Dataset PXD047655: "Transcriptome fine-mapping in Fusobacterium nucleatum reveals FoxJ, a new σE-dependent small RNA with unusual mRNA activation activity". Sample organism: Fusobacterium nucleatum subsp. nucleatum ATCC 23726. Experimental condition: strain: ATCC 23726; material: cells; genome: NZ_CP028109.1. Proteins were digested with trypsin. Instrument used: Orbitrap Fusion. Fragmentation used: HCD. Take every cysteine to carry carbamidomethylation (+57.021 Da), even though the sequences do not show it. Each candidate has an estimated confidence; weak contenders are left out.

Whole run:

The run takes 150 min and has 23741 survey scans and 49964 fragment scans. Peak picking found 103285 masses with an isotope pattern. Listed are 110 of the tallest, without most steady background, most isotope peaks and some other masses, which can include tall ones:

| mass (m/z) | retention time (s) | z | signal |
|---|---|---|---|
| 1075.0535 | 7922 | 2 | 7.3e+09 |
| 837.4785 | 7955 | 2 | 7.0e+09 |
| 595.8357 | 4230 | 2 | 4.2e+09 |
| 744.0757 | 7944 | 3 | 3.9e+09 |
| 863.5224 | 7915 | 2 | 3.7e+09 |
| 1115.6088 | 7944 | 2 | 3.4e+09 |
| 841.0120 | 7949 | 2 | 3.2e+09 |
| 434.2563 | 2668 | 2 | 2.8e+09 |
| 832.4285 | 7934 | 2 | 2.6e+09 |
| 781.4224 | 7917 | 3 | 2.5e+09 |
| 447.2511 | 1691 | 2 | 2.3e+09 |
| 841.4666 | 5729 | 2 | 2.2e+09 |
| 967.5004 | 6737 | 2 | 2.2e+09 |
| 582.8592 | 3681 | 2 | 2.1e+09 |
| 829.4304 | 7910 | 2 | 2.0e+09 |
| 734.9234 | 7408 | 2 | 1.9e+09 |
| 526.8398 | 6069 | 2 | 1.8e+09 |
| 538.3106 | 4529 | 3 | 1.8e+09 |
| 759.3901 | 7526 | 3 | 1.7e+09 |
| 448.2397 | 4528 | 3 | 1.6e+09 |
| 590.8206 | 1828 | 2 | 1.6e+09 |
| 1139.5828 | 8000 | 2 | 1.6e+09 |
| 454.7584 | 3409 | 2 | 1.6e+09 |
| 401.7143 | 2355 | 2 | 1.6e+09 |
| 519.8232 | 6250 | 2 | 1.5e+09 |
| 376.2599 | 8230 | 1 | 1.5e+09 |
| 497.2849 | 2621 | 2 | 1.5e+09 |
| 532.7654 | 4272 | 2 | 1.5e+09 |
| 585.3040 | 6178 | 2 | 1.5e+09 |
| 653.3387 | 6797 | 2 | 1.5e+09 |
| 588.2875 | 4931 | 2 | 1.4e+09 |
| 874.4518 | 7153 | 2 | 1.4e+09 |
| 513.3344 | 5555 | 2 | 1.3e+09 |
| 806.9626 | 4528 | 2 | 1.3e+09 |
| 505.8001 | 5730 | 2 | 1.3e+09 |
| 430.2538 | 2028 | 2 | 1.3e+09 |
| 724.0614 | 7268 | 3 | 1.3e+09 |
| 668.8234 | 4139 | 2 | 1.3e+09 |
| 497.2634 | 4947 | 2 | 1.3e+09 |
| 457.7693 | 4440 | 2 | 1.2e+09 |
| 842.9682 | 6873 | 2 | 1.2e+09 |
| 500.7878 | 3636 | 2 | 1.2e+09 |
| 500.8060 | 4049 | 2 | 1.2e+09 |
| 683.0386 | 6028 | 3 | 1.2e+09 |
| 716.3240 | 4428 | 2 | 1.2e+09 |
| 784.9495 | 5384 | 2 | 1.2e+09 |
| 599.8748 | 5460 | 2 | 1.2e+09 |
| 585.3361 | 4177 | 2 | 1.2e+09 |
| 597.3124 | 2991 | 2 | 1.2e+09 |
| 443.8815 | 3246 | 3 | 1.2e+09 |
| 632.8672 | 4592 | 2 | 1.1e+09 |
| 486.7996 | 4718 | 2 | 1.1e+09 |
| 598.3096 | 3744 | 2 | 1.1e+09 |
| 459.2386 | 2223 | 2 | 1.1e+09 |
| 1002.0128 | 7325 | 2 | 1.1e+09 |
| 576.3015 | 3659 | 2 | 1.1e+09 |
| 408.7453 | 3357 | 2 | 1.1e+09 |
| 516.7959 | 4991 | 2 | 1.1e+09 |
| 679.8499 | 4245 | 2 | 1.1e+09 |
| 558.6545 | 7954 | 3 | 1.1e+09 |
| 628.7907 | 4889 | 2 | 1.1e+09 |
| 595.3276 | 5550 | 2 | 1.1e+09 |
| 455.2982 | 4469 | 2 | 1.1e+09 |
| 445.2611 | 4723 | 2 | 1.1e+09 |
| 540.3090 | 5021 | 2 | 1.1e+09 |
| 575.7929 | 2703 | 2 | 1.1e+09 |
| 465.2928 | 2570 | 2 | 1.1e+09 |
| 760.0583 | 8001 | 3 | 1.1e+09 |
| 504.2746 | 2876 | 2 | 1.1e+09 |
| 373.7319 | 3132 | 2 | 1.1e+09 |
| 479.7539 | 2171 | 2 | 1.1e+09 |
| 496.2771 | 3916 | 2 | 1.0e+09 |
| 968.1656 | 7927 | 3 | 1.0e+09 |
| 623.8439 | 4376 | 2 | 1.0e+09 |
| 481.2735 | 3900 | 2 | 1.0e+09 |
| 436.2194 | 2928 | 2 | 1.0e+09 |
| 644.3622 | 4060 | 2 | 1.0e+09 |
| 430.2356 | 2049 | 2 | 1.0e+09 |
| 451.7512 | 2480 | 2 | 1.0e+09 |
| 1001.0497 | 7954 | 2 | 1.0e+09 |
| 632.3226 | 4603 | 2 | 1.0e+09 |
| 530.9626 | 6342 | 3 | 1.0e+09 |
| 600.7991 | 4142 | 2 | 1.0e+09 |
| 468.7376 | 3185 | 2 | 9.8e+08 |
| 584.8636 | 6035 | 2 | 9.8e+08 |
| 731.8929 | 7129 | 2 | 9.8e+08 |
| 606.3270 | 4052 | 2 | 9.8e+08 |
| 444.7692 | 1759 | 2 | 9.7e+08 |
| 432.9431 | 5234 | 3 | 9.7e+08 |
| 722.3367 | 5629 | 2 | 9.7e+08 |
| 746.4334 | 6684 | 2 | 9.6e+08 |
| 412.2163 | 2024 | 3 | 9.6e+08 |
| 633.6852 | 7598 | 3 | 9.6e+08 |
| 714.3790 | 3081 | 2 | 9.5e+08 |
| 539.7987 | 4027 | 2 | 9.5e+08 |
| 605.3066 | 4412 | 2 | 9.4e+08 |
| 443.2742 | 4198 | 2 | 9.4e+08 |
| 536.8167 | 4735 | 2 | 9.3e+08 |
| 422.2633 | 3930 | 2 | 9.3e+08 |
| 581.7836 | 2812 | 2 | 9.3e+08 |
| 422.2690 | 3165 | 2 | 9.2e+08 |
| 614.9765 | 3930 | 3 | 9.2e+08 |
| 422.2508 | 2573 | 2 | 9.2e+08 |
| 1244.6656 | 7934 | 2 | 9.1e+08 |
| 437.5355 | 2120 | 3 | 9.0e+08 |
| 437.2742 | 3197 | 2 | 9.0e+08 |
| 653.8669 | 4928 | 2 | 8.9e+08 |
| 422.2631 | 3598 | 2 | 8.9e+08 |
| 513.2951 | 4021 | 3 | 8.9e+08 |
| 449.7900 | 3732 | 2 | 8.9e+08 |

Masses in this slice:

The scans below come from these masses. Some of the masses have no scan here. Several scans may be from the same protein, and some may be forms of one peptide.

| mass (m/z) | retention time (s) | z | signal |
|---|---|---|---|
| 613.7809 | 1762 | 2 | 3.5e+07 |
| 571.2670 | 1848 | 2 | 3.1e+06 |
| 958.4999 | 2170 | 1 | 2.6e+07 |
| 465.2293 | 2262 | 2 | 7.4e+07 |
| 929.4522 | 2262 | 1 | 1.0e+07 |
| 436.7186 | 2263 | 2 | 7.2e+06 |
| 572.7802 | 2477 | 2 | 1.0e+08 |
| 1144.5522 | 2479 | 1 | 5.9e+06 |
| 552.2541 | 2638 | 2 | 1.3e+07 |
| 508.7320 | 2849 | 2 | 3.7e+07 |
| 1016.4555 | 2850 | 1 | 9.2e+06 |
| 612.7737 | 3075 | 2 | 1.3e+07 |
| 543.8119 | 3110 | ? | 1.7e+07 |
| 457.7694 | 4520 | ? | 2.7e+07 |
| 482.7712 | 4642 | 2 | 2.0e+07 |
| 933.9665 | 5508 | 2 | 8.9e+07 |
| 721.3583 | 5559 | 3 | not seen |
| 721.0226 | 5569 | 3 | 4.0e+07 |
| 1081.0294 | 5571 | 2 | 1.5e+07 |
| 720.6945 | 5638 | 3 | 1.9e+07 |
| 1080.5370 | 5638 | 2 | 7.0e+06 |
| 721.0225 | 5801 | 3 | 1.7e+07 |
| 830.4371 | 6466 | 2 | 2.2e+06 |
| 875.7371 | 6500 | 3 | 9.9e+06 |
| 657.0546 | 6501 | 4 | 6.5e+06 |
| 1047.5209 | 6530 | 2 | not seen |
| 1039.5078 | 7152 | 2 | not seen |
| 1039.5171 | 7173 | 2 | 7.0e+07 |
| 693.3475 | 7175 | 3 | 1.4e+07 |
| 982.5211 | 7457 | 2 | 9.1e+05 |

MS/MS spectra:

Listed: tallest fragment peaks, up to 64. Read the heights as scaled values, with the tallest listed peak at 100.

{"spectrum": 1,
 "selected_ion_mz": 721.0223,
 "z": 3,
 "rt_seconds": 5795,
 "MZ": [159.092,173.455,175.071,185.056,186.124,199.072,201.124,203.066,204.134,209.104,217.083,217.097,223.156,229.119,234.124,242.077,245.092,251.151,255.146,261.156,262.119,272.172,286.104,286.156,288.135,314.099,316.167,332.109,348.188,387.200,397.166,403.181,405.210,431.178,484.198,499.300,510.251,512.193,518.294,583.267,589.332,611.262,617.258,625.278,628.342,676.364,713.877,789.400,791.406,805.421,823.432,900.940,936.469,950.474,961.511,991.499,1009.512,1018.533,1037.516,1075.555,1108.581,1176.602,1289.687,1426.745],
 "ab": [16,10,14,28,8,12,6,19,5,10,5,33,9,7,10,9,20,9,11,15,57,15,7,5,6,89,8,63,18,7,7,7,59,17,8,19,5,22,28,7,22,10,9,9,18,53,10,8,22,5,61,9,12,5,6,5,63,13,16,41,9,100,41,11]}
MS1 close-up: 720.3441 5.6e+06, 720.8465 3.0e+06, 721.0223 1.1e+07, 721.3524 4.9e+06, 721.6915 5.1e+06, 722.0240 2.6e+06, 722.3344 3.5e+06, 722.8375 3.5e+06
Sequence: FNVN[Deamidated]GMAHITGGGLYENLPR
Posterior probability: 0.95
Peak labels: 234.124 is a2, 245.092 is b2-NH3, 255.146 is y2-NH3, 262.119 is b2, 272.172 is y2, 387.200 is y6-H2O^2+, 397.166 is int GMAH, 499.300 is y4, 628.342 is y5, 713.877 is y13^2+, 791.406 is y6, 900.940 is y17^2+, 950.474 is y18^2+, 961.511 is y8, 1018.533 is y9, 1075.555 is y10, 1176.602 is y11, 1289.687 is y12, 1426.745 is y13

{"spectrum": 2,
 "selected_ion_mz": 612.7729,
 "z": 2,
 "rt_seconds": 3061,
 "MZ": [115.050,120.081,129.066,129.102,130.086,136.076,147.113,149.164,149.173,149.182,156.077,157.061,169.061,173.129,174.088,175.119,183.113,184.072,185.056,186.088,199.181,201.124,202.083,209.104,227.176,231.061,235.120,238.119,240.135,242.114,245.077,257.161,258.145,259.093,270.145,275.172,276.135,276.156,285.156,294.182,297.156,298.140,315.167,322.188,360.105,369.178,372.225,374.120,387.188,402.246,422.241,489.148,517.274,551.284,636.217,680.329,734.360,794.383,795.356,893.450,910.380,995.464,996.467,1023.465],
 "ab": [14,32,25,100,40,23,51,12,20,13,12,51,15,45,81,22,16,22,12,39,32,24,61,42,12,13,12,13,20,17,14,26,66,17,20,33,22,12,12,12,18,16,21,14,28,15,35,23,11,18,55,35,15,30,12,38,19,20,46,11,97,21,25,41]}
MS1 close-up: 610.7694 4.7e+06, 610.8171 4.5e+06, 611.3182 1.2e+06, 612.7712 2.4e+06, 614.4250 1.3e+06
Sequence: NSLDDEEFQK
Posterior probability: 0.99
Peak labels: 120.081 is imm. F, 129.102 is y1-H2O, 130.086 is y1-NH3, 147.113 is y1, 173.129 is int SL-CO, 174.088 is a2, 183.113 is int SL-H2O, 184.072 is b2-H2O, 185.056 is b2-NH3, 201.124 is int SL, 202.083 is b2, 231.061 is int DD, 245.077 is int DE, 257.161 is y2-H2O, 258.145 is y2-NH3, 259.093 is int EE, 275.172 is y2, 276.135 is int FQ, 297.156 is b3-H2O, 298.140 is b3-NH3, 315.167 is b3, 360.105 is int DDE, 374.120 is int DEE, 422.241 is y3, 489.148 is int DDEE, 551.284 is y4, 680.329 is y5, 795.356 is y6, 910.380 is y7, 1023.465 is y8

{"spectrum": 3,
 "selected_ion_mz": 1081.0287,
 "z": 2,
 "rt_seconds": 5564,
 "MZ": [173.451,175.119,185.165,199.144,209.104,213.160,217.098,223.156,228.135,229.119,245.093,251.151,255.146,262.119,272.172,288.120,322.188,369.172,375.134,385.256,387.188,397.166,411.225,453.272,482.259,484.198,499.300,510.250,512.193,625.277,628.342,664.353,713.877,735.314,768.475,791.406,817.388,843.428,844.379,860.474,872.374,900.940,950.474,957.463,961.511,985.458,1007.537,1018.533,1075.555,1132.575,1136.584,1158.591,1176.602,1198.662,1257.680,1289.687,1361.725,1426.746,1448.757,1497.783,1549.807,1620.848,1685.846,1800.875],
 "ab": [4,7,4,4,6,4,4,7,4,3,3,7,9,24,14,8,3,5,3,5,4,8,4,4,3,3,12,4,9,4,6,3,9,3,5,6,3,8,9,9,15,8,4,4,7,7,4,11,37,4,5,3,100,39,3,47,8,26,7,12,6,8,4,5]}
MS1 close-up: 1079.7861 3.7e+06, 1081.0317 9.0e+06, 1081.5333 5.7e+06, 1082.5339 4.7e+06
The same neutral mass as scan 1, at another charge, but 4 min earlier. Shared peaks include that scan's y9, y10, y11, y12, y13, y13^2+, y17^2+ and y18^2+.
Sequence: FNVN[Deamidated]GMAHITGGGLYENLPR
Posterior probability: 0.99
Peak labels: 175.119 is y1, 209.104 is int AH, 223.156 is int HI-CO, 228.135 is int NL, 245.093 is b2-NH3, 251.151 is int HI, 255.146 is y2-NH3, 262.119 is b2, 272.172 is y2, 322.188 is int AHI, 375.134 is int N[Deamidated]GMA, 385.256 is y3, 397.166 is int GMAH, 499.300 is y4, 628.342 is y5, 713.877 is y13^2+, 735.314 is b7, 791.406 is y6, 843.428 is y16^2+, 844.379 is a8, 872.374 is b8, 900.940 is y17^2+, 950.474 is y18^2+, 957.463 is a9, 961.511 is y8, 985.458 is b9, 1018.533 is y9, 1075.555 is y10, 1158.591 is y11-H2O, 1176.602 is y11, 1289.687 is y12, 1426.746 is y13, 1497.783 is y14, 1685.846 is y16, 1800.875 is y17

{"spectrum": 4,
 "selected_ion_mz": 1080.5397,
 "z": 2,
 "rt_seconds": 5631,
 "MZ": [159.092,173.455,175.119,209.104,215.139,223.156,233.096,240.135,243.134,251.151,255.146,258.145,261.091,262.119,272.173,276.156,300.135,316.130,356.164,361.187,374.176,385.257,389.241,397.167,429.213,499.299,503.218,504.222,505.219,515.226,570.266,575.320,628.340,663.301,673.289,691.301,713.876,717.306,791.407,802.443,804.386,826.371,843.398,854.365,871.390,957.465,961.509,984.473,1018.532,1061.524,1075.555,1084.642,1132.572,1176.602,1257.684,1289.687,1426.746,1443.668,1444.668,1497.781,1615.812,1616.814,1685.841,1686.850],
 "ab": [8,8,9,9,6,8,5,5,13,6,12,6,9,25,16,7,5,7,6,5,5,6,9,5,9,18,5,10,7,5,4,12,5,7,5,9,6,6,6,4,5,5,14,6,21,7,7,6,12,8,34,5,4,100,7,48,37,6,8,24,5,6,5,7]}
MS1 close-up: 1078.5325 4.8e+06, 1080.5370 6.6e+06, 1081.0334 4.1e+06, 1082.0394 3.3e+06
Against scan 3, this peptide measures about 0.98 Da lighter. Recurring here: that scan's y9, y10, y11, y12, y13, y13^2+, y14 and y16. Shifted by that mass: that scan's b8 to 871.390, b9 to 984.473.
Sequence: FNVNGMAHITGGGLYENLPR
Posterior probability: 0.99
Peak labels: 175.119 is y1, 209.104 is int AH, 215.139 is int IT, 223.156 is int HI-CO, 251.151 is int HI, 255.146 is y2-NH3, 262.119 is b2, 272.173 is y2, 361.187 is b3, 385.257 is y3, 397.167 is int GMAH, 499.299 is y4, 515.226 is b5-NH3, 628.340 is y5, 713.876 is y13^2+, 717.306 is b7-NH3, 791.407 is y6, 843.398 is a8, 854.365 is b8-NH3, 871.390 is b8, 961.509 is y8, 984.473 is b9, 1018.532 is y9, 1075.555 is y10, 1176.602 is y11, 1289.687 is y12, 1426.746 is y13, 1497.781 is y14, 1685.841 is y16, 1686.850 is y16 13C

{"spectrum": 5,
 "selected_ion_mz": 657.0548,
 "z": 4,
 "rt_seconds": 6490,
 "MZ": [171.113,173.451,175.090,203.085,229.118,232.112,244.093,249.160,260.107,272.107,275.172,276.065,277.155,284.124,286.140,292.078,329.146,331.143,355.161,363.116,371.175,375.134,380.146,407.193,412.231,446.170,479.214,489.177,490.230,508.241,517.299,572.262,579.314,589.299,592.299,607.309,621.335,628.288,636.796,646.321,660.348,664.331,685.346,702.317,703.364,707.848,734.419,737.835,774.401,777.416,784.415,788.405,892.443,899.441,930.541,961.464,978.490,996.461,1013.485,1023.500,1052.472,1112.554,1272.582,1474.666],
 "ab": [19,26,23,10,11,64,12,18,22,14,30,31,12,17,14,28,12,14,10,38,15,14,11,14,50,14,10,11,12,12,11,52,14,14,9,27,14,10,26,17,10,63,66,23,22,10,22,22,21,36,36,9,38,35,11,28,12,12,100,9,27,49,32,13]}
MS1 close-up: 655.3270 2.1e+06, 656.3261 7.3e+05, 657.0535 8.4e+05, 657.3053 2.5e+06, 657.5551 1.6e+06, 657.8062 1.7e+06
Sequence: KYDTVGIDCVAMCVNDVLCHGAK
Posterior probability: 0.99
Peak labels: 171.113 is int GI, 175.090 is int AM-CO, 203.085 is int AM, 229.118 is y6^3+, 232.112 is int CV-CO, 260.107 is int CV, 275.172 is y3, 276.065 is int DC, 286.140 is int GID, 292.078 is int MC, 329.146 is int VND, 331.143 is int CVA, 363.116 is int AMC, 375.134 is int DCV, 380.146 is int YDT, 407.193 is b3, 412.231 is y4, 446.170 is int GIDC, 479.214 is int YDTV, 489.177 is int CVND, 490.230 is b4-H2O, 508.241 is b4, 572.262 is y5, 579.314 is a5, 589.299 is b5-H2O, 607.309 is b5, 628.288 is y11-NH3^2+, 636.796 is y11^2+, 646.321 is b6-H2O, 664.331 is b6, 685.346 is y6, 702.317 is y12^2+, 737.835 is y13^2+, 777.416 is b7, 784.415 is y7, 892.443 is b8, 899.441 is y8, 996.461 is y9-NH3, 1013.485 is y9, 1052.472 is b9, 1112.554 is y10, 1272.582 is y11, 1474.666 is y13

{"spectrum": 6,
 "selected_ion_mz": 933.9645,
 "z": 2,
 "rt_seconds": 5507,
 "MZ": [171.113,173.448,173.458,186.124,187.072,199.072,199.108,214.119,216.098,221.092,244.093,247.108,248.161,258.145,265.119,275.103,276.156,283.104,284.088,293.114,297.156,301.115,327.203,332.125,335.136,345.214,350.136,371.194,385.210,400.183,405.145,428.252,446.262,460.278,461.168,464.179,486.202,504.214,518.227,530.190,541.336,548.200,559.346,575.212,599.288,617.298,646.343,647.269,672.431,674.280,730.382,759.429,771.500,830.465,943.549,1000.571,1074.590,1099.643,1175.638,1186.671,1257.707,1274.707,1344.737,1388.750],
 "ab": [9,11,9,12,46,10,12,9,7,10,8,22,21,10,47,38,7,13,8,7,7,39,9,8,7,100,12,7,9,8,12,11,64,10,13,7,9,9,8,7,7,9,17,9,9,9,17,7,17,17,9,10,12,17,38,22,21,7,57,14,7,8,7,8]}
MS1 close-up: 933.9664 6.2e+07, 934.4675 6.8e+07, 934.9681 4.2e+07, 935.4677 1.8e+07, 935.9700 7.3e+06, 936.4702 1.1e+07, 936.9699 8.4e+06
Sequence: EYGENVTMGDVLLTPTK
Posterior probability: 0.99
Peak labels: 171.113 is int TP-CO, 186.124 is int NV-CO, 187.072 is int GE, 199.108 is int TP, 214.119 is int NV, 216.098 is int EN-CO, 244.093 is int EN, 248.161 is y2, 265.119 is a2, 275.103 is b2-H2O, 283.104 is int GEN-H2O, 293.114 is b2, 301.115 is int GEN, 327.203 is y3-H2O, 332.125 is b3-H2O, 345.214 is y3, 350.136 is b3, 385.210 is int GDVL, 400.183 is int GENV, 405.145 is int TMGD, 428.252 is y4-H2O, 446.262 is y4, 461.168 is b4-H2O, 464.179 is int YGEN, 541.336 is y5-H2O, 559.346 is y5, 575.212 is b5-H2O, 672.431 is y6, 674.280 is b6-H2O, 771.500 is y7, 943.549 is y9, 1074.590 is y10, 1175.638 is y11, 1274.707 is y12, 1388.750 is y13
Further peaks fit a co-eluting peptide: YGNTSSASVGIALGEAIEK (2+, m/z 933.97): 221.092 is b2, 276.156 is y2, 335.136 is b3, 460.278 is y4, 646.343 is y6, 759.429 is y7, 830.465 is y8, 1000.571 is y10, 1099.643 is y11, 1186.671 is y12, 1257.707 is y13, 1344.737 is y14

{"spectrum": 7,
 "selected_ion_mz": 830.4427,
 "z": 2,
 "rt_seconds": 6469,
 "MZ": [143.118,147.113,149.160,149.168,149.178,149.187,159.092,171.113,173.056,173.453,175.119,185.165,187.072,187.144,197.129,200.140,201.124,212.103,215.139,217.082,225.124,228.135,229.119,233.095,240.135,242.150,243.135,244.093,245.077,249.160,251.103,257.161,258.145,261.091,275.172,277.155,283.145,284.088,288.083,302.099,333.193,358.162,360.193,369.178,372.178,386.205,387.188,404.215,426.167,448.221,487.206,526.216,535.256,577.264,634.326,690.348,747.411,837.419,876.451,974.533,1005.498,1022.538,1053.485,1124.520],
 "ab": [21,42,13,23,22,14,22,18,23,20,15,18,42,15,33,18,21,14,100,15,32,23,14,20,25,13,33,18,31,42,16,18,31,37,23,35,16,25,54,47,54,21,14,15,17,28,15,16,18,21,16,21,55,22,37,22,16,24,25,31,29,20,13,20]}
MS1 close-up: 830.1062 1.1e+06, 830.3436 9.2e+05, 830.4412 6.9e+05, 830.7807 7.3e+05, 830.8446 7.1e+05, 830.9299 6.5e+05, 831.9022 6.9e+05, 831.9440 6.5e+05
Sequence: not identified
Part of the spectrum fits: ELGEDLEEIVMEQK (2+, m/z 831.40): 147.113 is y1, 243.135 is b2, 275.172 is y2, 404.215 is y3, 535.256 is y4, 634.326 is y5, 747.411 is y6, 876.451 is y7, 1005.498 is y8

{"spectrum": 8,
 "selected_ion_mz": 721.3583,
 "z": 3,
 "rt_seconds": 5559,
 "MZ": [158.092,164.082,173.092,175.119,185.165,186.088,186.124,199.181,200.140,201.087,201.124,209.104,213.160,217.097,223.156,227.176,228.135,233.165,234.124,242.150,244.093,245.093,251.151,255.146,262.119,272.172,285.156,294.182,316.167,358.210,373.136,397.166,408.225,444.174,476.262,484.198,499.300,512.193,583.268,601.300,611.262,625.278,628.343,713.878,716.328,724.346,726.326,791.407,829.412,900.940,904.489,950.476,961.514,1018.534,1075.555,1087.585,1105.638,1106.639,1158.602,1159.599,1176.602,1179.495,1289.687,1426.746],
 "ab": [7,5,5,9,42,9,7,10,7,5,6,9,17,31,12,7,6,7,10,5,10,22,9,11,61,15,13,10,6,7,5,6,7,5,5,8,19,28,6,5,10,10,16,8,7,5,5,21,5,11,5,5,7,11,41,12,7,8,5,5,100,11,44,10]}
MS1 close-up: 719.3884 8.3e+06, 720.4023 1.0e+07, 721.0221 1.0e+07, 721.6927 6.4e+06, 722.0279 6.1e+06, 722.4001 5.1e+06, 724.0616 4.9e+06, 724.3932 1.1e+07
Sequence: FNVN[Deamidated]GMAHITGGGLYENLPR via the M+1 peak
Posterior probability: 0.90
Peak labels: 158.092 is y1-NH3, 175.119 is y1, 200.140 is int NL-CO, 209.104 is int AH, 223.156 is int HI-CO, 228.135 is int NL, 234.124 is a2, 244.093 is int EN, 245.093 is b2-NH3, 251.151 is int HI, 255.146 is y2-NH3, 262.119 is b2, 272.172 is y2, 285.156 is int GGGL, 397.166 is int GMAH, 499.300 is y4, 628.343 is y5, 713.878 is y13^2+, 791.407 is y6, 900.940 is y17^2+, 904.489 is y7, 950.476 is y18^2+, 961.514 is y8, 1018.534 is y9, 1075.555 is y10, 1158.602 is y11-H2O, 1159.599 is y11-H2O 13C, 1176.602 is y11, 1289.687 is y12, 1426.746 is y13

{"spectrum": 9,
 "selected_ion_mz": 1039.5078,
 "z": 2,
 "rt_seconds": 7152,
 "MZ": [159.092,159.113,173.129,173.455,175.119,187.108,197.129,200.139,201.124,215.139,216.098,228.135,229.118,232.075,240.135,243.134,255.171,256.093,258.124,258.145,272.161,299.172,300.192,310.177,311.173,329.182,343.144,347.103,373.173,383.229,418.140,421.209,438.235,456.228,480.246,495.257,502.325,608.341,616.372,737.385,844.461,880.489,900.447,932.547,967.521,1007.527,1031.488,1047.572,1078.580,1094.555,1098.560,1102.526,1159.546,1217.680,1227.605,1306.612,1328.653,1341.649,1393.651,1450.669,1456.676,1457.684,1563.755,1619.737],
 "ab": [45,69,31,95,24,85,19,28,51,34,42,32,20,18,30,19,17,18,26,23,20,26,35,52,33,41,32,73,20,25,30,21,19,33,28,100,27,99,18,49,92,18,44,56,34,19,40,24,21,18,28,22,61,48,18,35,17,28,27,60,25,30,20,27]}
Sequence: SVLTNLGSFGAMYELGQYK
Posterior probability: 0.90
Peak labels: 159.113 is a2, 187.108 is b2, 240.135 is int LGS-H2O, 258.145 is int LGS, 299.172 is int LGQ, 300.192 is b3, 310.177 is y2, 311.173 is int LTN-H2O, 329.182 is int LTN, 383.229 is b4-H2O, 421.209 is y3-NH3, 438.235 is y3, 495.257 is y4, 608.341 is y5, 737.385 is y6, 900.447 is y7, 1031.488 is y8, 1102.526 is y9, 1159.546 is y10, 1306.612 is y11, 1341.649 is b13, 1393.651 is y12, 1450.669 is y13, 1563.755 is y14

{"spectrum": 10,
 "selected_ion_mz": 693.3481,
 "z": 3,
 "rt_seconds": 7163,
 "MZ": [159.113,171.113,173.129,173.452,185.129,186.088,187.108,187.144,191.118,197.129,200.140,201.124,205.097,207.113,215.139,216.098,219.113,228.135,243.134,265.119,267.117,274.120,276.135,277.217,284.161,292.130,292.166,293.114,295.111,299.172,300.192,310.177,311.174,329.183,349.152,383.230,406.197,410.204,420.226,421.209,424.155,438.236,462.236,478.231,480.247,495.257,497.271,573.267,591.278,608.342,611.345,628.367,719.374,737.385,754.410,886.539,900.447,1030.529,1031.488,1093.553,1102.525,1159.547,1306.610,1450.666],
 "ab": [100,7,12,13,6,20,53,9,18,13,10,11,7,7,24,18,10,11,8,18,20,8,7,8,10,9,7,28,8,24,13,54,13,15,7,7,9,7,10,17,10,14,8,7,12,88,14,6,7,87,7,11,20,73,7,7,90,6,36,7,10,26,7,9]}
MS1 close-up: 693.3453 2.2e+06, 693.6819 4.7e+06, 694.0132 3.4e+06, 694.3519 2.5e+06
The same neutral mass as scan 9, at another charge and at about the same time. Shared peaks include that scan's y5, y6, y7, y8, y9, y10, y11 and y13.
Sequence: SVLTNLGSFGAMYELGQYK
Posterior probability: 0.99
Peak labels: 159.113 is a2, 171.113 is int LG, 186.088 is int GQ, 187.108 is b2, 187.144 is int LT-CO, 197.129 is int LT-H2O, 200.140 is int NL-CO, 205.097 is int FG, 215.139 is int LT, 216.098 is int TN, 228.135 is int NL, 243.134 is int EL, 265.119 is int YE-CO, 267.117 is int MY-CO, 276.135 is int FGA, 292.130 is int QY, 292.166 is y2-H2O, 293.114 is int YE, 295.111 is int MY, 299.172 is int LGQ, 300.192 is b3, 310.177 is y2, 311.174 is int LTN-H2O, 329.183 is int LTN, 349.152 is int GQY, 383.230 is b4-H2O, 406.197 is int YEL, 420.226 is y3-H2O, 421.209 is y3-NH3, 424.155 is int MYE, 438.236 is y3, 462.236 is int LGQY, 478.231 is y4-NH3, 495.257 is y4, 497.271 is b5-H2O, 608.342 is y5, 611.345 is b6-NH3, 628.367 is b6, 719.374 is y6-H2O, 737.385 is y6, 754.410 is b8-H2O, 900.447 is y7, 1030.529 is b11-NH3, 1031.488 is y8, 1102.525 is y9, 1159.547 is y10, 1306.610 is y11, 1450.666 is y13

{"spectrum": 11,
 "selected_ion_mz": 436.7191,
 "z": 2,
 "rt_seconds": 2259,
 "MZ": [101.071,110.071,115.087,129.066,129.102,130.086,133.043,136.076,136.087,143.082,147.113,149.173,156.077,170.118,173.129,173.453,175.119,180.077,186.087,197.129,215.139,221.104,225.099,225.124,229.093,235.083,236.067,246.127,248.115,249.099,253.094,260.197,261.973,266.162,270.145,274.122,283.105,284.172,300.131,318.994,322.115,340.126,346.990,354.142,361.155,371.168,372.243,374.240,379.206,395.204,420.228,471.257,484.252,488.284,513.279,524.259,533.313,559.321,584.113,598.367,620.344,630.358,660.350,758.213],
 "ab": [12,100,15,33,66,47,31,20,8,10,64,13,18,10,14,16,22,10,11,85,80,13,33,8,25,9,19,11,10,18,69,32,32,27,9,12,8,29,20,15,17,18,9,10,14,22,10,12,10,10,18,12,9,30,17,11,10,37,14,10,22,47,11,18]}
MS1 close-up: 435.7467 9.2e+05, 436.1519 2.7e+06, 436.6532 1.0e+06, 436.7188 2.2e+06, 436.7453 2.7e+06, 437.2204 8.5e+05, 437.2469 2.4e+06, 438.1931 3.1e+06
Sequence: DHSLCLK
Posterior probability: 0.99
Peak labels: 110.071 is imm. H, 129.102 is y1-H2O, 130.086 is y1-NH3, 133.043 is imm. C(cam), 147.113 is y1, 225.099 is a2, 235.083 is b2-H2O, 253.094 is b2, 260.197 is y2, 322.115 is b3-H2O, 340.126 is b3, 361.155 is int SLC, 379.206 is y6^2+, 420.228 is y3, 533.313 is y4, 620.344 is y5

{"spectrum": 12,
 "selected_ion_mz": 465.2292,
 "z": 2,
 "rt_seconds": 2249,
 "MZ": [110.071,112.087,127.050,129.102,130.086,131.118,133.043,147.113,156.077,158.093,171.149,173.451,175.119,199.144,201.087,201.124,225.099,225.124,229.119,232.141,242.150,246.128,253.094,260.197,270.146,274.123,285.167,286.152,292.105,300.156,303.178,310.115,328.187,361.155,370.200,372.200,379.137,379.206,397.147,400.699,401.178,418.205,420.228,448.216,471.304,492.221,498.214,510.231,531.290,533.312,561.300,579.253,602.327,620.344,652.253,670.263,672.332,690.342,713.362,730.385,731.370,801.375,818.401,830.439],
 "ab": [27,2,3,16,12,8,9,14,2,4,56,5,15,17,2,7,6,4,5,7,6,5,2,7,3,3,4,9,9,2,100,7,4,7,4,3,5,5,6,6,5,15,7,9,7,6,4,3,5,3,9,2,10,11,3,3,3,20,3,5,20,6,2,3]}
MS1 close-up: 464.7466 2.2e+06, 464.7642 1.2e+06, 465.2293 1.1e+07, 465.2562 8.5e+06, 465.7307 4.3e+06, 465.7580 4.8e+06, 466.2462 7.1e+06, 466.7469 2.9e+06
Compared with scan 11, the neutral mass is about 57.02 Da heavier. The two peak together, so the shorter may have broken off the longer in the ion source. Recurring here: scan 11's y1, y2, y3, y4, y5 and y6^2+. Shifted by that mass: that scan's b2 to 310.115 (b3 here), b3 to 397.147 (b4 here).
Sequence: GDHSLCLK
Posterior probability: 0.99
Peak labels: 110.071 is imm. H, 129.102 is y1-H2O, 130.086 is y1-NH3, 133.043 is imm. C(cam), 147.113 is y1, 260.197 is y2, 292.105 is b3-H2O, 310.115 is b3, 361.155 is int SLC, 370.200 is y6-H2O^2+, 379.137 is b4-H2O, 379.206 is y6^2+, 397.147 is b4, 420.228 is y3, 492.221 is b5-H2O, 498.214 is int HSLC, 510.231 is b5, 533.312 is y4, 620.344 is y5, 652.253 is b6-H2O, 670.263 is b6
Further peaks fit a co-eluting peptide: VVENIAER (2+, m/z 465.26): 175.119 is y1, 199.144 is b2, 328.187 is b3, 602.327 is y5, 731.370 is y6, 830.439 is y7

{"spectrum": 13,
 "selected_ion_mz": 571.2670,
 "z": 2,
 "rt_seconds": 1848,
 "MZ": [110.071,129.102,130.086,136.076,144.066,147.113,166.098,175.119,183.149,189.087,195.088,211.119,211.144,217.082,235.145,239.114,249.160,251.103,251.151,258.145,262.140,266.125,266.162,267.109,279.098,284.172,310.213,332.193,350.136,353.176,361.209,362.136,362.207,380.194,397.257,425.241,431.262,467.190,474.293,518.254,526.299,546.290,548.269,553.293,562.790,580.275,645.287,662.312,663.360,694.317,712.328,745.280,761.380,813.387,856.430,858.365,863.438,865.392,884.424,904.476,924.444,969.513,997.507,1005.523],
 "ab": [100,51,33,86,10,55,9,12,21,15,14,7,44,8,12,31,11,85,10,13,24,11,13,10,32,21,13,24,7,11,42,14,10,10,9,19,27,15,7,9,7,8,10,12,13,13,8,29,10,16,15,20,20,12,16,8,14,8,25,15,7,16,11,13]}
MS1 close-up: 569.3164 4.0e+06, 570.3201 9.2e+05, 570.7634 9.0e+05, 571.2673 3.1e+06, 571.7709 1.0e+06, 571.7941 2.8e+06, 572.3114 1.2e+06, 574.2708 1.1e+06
Sequence: DYAEHEIHK
Posterior probability: 0.99
Peak labels: 110.071 is imm. H, 129.102 is y1-H2O, 130.086 is y1-NH3, 136.076 is imm. Y, 147.113 is y1, 251.103 is a2, 266.162 is y2-H2O, 279.098 is b2, 284.172 is y2, 350.136 is b3, 380.194 is int HEI, 397.257 is y3, 467.190 is int AEHE, 526.299 is y4, 663.360 is y5, 745.280 is b6, 858.365 is b7, 863.438 is y7
Further peaks fit a co-eluting peptide: HTSGTIDVGQK (2+, m/z 571.79): 239.114 is b2, 332.193 is y3, 431.262 is y4, 546.290 is y5, 712.328 is b7, 904.476 is y9, 1005.523 is y10

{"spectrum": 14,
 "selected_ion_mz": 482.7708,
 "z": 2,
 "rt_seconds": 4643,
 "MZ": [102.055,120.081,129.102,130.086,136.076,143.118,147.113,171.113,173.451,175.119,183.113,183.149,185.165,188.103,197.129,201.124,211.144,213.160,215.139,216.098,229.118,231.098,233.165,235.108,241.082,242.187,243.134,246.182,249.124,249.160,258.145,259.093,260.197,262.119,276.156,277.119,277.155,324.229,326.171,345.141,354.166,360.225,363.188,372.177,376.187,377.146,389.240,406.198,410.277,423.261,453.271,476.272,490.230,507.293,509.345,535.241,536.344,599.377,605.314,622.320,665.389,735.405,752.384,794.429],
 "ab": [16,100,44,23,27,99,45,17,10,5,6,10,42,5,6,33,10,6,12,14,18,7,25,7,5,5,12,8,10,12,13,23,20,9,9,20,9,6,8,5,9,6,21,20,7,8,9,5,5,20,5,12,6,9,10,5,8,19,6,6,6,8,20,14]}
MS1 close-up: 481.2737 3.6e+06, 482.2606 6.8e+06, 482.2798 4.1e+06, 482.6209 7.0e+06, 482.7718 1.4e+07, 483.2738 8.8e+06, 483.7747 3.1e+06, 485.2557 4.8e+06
Sequence: LVFEISEK
Posterior probability: 0.95
Peak labels: 102.055 is imm. E, 120.081 is imm. F, 129.102 is y1-H2O, 130.086 is y1-NH3, 147.113 is y1, 185.165 is a2, 213.160 is b2, 258.145 is y2-H2O, 276.156 is y2, 360.225 is b3, 363.188 is y3, 376.187 is int VFE, 476.272 is y4, 605.314 is y5, 752.384 is y6

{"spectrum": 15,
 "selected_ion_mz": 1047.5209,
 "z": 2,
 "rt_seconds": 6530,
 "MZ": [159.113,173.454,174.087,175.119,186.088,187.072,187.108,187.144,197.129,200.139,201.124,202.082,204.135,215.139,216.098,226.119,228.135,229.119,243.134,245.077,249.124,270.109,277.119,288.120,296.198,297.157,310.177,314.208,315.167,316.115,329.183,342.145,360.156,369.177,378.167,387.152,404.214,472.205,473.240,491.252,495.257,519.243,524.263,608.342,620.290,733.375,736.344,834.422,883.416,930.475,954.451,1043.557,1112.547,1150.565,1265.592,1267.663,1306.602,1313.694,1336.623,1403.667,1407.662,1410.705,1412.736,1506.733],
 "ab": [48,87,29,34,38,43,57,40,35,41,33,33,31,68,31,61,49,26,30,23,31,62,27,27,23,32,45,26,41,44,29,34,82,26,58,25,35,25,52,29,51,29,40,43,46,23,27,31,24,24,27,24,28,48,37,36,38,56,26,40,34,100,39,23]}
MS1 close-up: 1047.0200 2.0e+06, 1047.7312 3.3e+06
Against scan 10, this peptide measures about 16.00 Da heavier. The peaks in common include scan 10's b2, y2, y4 and y5.
Sequence: SVLTNLGSFGAM[Oxidation]YELGQYK
Posterior probability: 0.60
Peak labels: 159.113 is a2, 187.108 is b2, 310.177 is y2, 495.257 is y4, 608.342 is y5, 883.416 is y7-NH3

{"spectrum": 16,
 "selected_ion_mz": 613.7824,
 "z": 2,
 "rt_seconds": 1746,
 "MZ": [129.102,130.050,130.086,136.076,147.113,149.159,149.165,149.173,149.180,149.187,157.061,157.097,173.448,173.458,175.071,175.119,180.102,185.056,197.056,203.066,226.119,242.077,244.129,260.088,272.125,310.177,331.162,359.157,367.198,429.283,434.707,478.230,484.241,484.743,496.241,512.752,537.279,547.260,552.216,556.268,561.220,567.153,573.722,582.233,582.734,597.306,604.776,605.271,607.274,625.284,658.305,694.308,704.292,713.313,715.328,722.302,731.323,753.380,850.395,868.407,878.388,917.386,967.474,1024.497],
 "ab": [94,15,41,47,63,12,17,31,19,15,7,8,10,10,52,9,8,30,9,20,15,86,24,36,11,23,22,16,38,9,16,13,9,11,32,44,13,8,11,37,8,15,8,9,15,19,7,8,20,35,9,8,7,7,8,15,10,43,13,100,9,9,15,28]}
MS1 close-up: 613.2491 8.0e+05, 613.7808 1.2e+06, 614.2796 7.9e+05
Sequence: DSGVDKEEGYK
Posterior probability: 0.99
Peak labels: 129.102 is y1-H2O, 130.086 is y1-NH3, 136.076 is imm. Y, 147.113 is y1, 157.097 is int GV, 175.071 is a2, 185.056 is b2-H2O, 203.066 is b2, 242.077 is b3-H2O, 244.129 is int DK, 260.088 is b3, 272.125 is int GVD, 310.177 is y2, 331.162 is a4, 359.157 is b4, 367.198 is y3, 434.707 is y7^2+, 478.230 is y4-H2O, 484.241 is y8^2+, 484.743 is y8^2+ 13C, 496.241 is y4, 512.752 is y9^2+, 547.260 is y10-H2O^2+, 556.268 is y10^2+, 604.776 is p-H2O^2+, 605.271 is p-NH3^2+, 607.274 is y5-H2O, 625.284 is y5, 713.313 is b7-H2O, 731.323 is b7, 753.380 is y6, 850.395 is y7-H2O, 868.407 is y7, 917.386 is b9, 967.474 is y8, 1024.497 is y9

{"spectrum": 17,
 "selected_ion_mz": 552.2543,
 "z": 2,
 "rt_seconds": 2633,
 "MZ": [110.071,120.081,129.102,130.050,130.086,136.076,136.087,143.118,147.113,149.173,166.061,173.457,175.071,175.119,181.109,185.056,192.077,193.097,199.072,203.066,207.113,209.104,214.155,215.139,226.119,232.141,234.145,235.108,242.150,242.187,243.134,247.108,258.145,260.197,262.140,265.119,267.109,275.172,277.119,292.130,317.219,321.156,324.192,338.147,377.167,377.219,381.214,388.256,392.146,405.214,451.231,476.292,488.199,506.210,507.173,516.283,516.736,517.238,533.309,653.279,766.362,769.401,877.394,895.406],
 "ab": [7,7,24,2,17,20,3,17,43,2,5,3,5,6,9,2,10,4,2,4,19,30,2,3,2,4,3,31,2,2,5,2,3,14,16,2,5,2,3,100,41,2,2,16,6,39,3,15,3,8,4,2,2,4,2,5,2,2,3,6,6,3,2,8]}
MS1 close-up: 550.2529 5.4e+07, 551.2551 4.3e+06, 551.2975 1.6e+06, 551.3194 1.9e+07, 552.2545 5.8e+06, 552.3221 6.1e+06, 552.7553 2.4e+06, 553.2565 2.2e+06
Sequence: AHELFEDDK
Posterior probability: 0.99
Peak labels: 110.071 is imm. H, 120.081 is imm. F, 129.102 is y1-H2O, 130.086 is y1-NH3, 147.113 is y1, 181.109 is a2, 209.104 is b2, 226.119 is b4^2+, 262.140 is y2, 338.147 is b3, 377.167 is y3, 392.146 is int FED, 451.231 is b4, 488.199 is y4-H2O, 506.210 is y4, 507.173 is int FEDD, 516.736 is y8^2+, 517.238 is y8^2+ 13C, 653.279 is y5, 766.362 is y6, 877.394 is y7-H2O, 895.406 is y7

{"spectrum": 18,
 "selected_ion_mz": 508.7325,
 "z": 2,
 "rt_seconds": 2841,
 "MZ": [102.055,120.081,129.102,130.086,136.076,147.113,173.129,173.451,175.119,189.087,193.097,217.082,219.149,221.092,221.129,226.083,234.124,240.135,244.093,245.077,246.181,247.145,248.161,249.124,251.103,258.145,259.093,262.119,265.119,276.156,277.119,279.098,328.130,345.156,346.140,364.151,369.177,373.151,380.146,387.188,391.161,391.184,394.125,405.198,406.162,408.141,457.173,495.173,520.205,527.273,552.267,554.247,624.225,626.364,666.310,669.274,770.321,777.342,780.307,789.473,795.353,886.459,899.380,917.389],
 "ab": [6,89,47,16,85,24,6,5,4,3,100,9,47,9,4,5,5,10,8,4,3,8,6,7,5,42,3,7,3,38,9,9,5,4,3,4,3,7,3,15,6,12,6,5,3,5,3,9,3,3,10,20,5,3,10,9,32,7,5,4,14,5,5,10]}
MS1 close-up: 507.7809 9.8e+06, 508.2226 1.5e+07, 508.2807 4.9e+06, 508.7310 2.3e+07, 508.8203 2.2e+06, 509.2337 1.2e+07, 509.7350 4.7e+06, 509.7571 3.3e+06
Sequence: VFTDYDEK
Posterior probability: 0.99
Peak labels: 102.055 is imm. E, 120.081 is imm. F, 129.102 is y1-H2O, 130.086 is y1-NH3, 136.076 is imm. Y, 147.113 is y1, 189.087 is int TD-CO, 217.082 is int TD, 219.149 is a2, 221.129 is int FT-CO, 245.077 is int DE, 247.145 is b2, 249.124 is int FT, 251.103 is int DY-CO, 258.145 is y2-H2O, 276.156 is y2, 279.098 is int DY, 346.140 is int FTD-H2O, 364.151 is int FTD, 380.146 is int TDY, 391.184 is y3, 394.125 is int DYD, 408.141 is int YDE, 495.173 is int TDYD, 554.247 is y4, 669.274 is y5, 770.321 is y6, 899.380 is y7-H2O, 917.389 is y7

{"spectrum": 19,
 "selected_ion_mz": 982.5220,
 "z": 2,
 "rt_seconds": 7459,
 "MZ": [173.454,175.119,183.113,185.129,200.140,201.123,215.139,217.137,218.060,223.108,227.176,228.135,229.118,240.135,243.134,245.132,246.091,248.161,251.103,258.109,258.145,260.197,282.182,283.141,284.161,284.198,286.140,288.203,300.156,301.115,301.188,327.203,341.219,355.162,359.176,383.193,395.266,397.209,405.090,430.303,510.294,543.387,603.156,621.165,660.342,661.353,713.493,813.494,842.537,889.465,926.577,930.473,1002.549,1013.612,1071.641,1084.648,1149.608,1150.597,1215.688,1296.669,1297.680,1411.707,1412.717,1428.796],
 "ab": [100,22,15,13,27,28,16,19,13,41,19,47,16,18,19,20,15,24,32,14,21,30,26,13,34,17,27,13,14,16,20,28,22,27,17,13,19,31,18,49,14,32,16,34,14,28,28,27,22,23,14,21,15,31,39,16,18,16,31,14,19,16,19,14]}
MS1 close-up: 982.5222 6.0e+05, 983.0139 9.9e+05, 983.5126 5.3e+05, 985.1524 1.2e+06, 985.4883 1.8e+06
Sequence: DGISYEDLTQEGIIGLIK
Posterior probability: 0.85
Peak labels: 258.145 is a3, 260.197 is y2, 286.140 is b3, 355.162 is b4-H2O, 430.303 is y4, 543.387 is y5, 713.493 is y7, 842.537 is y8, 1071.641 is y10, 1428.796 is y13

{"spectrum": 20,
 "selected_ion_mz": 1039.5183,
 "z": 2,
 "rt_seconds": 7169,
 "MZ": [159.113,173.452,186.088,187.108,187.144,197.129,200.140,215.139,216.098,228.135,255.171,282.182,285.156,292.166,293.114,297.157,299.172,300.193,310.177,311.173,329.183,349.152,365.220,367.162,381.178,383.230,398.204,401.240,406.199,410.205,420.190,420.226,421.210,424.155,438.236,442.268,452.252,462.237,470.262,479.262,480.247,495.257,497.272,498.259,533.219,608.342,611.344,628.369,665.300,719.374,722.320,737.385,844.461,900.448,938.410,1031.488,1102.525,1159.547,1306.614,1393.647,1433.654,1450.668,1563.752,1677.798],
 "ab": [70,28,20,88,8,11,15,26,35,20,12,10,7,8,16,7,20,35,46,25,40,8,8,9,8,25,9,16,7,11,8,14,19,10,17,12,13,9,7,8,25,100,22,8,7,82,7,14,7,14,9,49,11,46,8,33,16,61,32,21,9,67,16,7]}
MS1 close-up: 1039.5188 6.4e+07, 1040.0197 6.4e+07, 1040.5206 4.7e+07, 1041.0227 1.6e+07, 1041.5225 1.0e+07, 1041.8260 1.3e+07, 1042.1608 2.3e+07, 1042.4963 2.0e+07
Same neutral mass as scan 10, in a different charge state and at about the same time. The peaks in common include scan 10's y5, y6, y7, y8, y9, y10, y11 and y13.
Sequence: SVLTNLGSFGAMYELGQYK
Posterior probability: 0.99
Peak labels: 159.113 is a2, 186.088 is int GQ, 187.108 is b2, 187.144 is int LT-CO, 197.129 is int LT-H2O, 200.140 is int NL-CO, 215.139 is int LT, 216.098 is int TN, 228.135 is int NL, 282.182 is b3-H2O, 285.156 is int NLG, 292.166 is y2-H2O, 293.114 is int YE, 299.172 is int LGQ, 300.193 is b3, 310.177 is y2, 311.173 is int LTN-H2O, 329.183 is int LTN, 349.152 is int GQY, 383.230 is b4-H2O, 401.240 is b4, 406.199 is int YEL, 420.226 is y3-H2O, 421.210 is y3-NH3, 424.155 is int MYE, 438.236 is y3, 442.268 is int LTNL, 462.237 is int LGQY, 495.257 is y4, 497.272 is b5-H2O, 498.259 is b5-NH3, 608.342 is y5, 611.344 is b6-NH3, 628.369 is b6, 719.374 is y6-H2O, 737.385 is y6, 900.448 is y7, 1031.488 is y8, 1102.525 is y9, 1159.547 is y10, 1306.614 is y11, 1393.647 is y12, 1433.654 is y13-NH3, 1450.668 is y13, 1563.752 is y14, 1677.798 is y15

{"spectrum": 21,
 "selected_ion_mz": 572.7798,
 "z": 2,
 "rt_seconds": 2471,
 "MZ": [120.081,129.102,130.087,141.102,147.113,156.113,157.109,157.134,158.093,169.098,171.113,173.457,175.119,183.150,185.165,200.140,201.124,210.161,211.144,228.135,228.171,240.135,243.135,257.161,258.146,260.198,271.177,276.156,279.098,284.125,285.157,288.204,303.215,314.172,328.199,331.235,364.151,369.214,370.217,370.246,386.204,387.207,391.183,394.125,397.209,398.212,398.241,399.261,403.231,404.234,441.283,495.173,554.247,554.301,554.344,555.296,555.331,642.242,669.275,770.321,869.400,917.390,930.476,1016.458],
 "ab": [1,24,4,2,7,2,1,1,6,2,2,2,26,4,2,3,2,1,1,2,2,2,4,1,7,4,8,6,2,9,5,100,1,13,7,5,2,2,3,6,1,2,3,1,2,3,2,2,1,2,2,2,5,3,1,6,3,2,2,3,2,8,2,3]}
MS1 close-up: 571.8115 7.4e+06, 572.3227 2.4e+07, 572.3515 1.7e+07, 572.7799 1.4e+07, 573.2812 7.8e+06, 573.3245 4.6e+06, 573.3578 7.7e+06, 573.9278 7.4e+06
Compared with scan 18, this peptide measures about 128.09 Da heavier. The peaks in common include that scan's y1, y2, y3, y4, y5, y6 and y7.
Sequence: KVFTDYDEK
Posterior probability: 0.99
Peak labels: 120.081 is imm. F, 129.102 is y1-H2O, 130.087 is y1-NH3, 147.113 is y1, 210.161 is b2-H2O, 211.144 is b2-NH3, 228.171 is b2, 258.146 is y2-H2O, 276.156 is y2, 391.183 is y3, 554.247 is y4, 669.275 is y5, 770.321 is y6, 869.400 is b7, 917.390 is y7, 1016.458 is y8

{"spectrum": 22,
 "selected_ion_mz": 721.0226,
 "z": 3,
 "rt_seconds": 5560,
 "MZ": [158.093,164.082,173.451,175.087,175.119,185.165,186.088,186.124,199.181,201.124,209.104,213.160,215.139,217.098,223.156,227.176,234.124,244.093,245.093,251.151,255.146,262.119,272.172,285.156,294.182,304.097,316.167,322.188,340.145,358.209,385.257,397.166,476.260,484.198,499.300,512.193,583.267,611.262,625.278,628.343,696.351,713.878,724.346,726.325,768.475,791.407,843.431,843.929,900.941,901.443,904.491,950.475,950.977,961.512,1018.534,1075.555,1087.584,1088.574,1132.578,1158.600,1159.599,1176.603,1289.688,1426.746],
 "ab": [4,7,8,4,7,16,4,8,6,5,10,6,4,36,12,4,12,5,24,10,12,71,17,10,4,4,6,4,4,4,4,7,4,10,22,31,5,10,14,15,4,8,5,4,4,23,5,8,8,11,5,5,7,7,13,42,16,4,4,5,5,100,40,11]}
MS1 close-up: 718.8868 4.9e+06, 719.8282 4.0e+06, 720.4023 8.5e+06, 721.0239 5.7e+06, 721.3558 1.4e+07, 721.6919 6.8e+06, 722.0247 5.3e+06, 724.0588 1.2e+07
Same precursor as scan 1, but 4 min earlier. The peaks in common include scan 1's y9, y10, y11, y12, y13, y13^2+, y17^2+ and y18^2+.
Sequence: FNVN[Deamidated]GMAHITGGGLYENLPR
Posterior probability: 0.95
Peak labels: 158.093 is y1-NH3, 175.119 is y1, 209.104 is int AH, 215.139 is int IT, 223.156 is int HI-CO, 234.124 is a2, 244.093 is int EN, 245.093 is b2-NH3, 251.151 is int HI, 255.146 is y2-NH3, 262.119 is b2, 272.172 is y2, 285.156 is int GGGL, 304.097 is int N[Deamidated]GM, 322.188 is int AHI, 340.145 is int MAH, 385.257 is y3, 397.166 is int GMAH, 499.300 is y4, 628.343 is y5, 713.878 is y13^2+, 791.407 is y6, 843.431 is y16^2+, 843.929 is y16^2+ 13C, 900.941 is y17^2+, 901.443 is y17^2+ 13C, 904.491 is y7, 950.475 is y18^2+, 950.977 is y18^2+ 13C, 961.512 is y8, 1018.534 is y9, 1075.555 is y10, 1158.600 is y11-H2O, 1159.599 is y11-H2O 13C, 1176.603 is y11, 1289.688 is y12, 1426.746 is y13

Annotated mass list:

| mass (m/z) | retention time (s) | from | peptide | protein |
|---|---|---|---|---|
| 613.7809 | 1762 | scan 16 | DSGVDKEEGYK | purM |
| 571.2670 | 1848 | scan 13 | DYAEHEIHK | Sigma-70 region 2 (D5RBS3) |
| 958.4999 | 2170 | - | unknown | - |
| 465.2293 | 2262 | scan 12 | GDHSLCLK | purM |
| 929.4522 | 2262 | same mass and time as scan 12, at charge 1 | GDHSLCLK | purM |
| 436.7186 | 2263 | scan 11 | DHSLCLK | purM |
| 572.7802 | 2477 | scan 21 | KVFTDYDEK | purM |
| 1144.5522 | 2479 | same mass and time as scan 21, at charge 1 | KVFTDYDEK | purM |
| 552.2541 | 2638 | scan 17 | AHELFEDDK | Sigma-70 region 2 (D5RBS3) |
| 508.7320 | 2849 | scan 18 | VFTDYDEK | purM |
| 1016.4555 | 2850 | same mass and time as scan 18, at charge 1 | VFTDYDEK | purM |
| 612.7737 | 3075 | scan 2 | NSLDDEEFQK | Sigma-70 region 2 (D5RBS3) |
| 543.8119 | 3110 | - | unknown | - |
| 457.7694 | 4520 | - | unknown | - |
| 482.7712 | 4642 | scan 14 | LVFEISEK | Sigma-70 region 2 (D5RBS3) |
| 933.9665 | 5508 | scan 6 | EYGENVTMGDVLLTPTK | purM |
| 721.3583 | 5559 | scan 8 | FNVN[Deamidated]GMAHITGGGLYENLPR via the M+1 peak | purM |
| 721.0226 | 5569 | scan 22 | FNVN[Deamidated]GMAHITGGGLYENLPR | purM |
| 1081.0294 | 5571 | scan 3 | FNVN[Deamidated]GMAHITGGGLYENLPR | purM |
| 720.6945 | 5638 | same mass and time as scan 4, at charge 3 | FNVNGMAHITGGGLYENLPR | purM |
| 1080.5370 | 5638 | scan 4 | FNVNGMAHITGGGLYENLPR | purM |
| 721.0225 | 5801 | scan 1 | FNVN[Deamidated]GMAHITGGGLYENLPR | purM |
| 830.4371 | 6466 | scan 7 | unknown | - |
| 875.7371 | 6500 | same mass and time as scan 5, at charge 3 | KYDTVGIDCVAMCVNDVLCHGAK | purM |
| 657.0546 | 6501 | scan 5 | KYDTVGIDCVAMCVNDVLCHGAK | purM |
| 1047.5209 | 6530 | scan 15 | SVLTNLGSFGAM[Oxidation]YELGQYK (uncertain) | purM, if the peptide is right |
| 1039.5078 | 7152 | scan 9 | SVLTNLGSFGAMYELGQYK | purM |
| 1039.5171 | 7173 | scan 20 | SVLTNLGSFGAMYELGQYK | purM |
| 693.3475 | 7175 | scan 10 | SVLTNLGSFGAMYELGQYK | purM |
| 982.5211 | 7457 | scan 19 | DGISYEDLTQEGIIGLIK | Sigma-70 region 2 (D5RBS3) |

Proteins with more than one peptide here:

- Scans 1, 3, 4, 5, 6, 8, 9, 10, 11, 12, 16, 18, 20, 21 and 22: 9 peptides of Phosphoribosylformylglycinamidine cyclo-ligase (purM, D5RA28). These scans cover residues 7-17, 33-51, 74-96, 194-202, 207-223, 236-255 and 332-339 of its 339 residues. Scan 15 may belong here too.
- Scans 2, 13, 14, 17 and 19: 5 peptides of Sigma-70 region 2 (HMPREF0397_0658, D5RBS3). These scans cover residues 13-30, 101-127 and 158-166 of its 274 residues.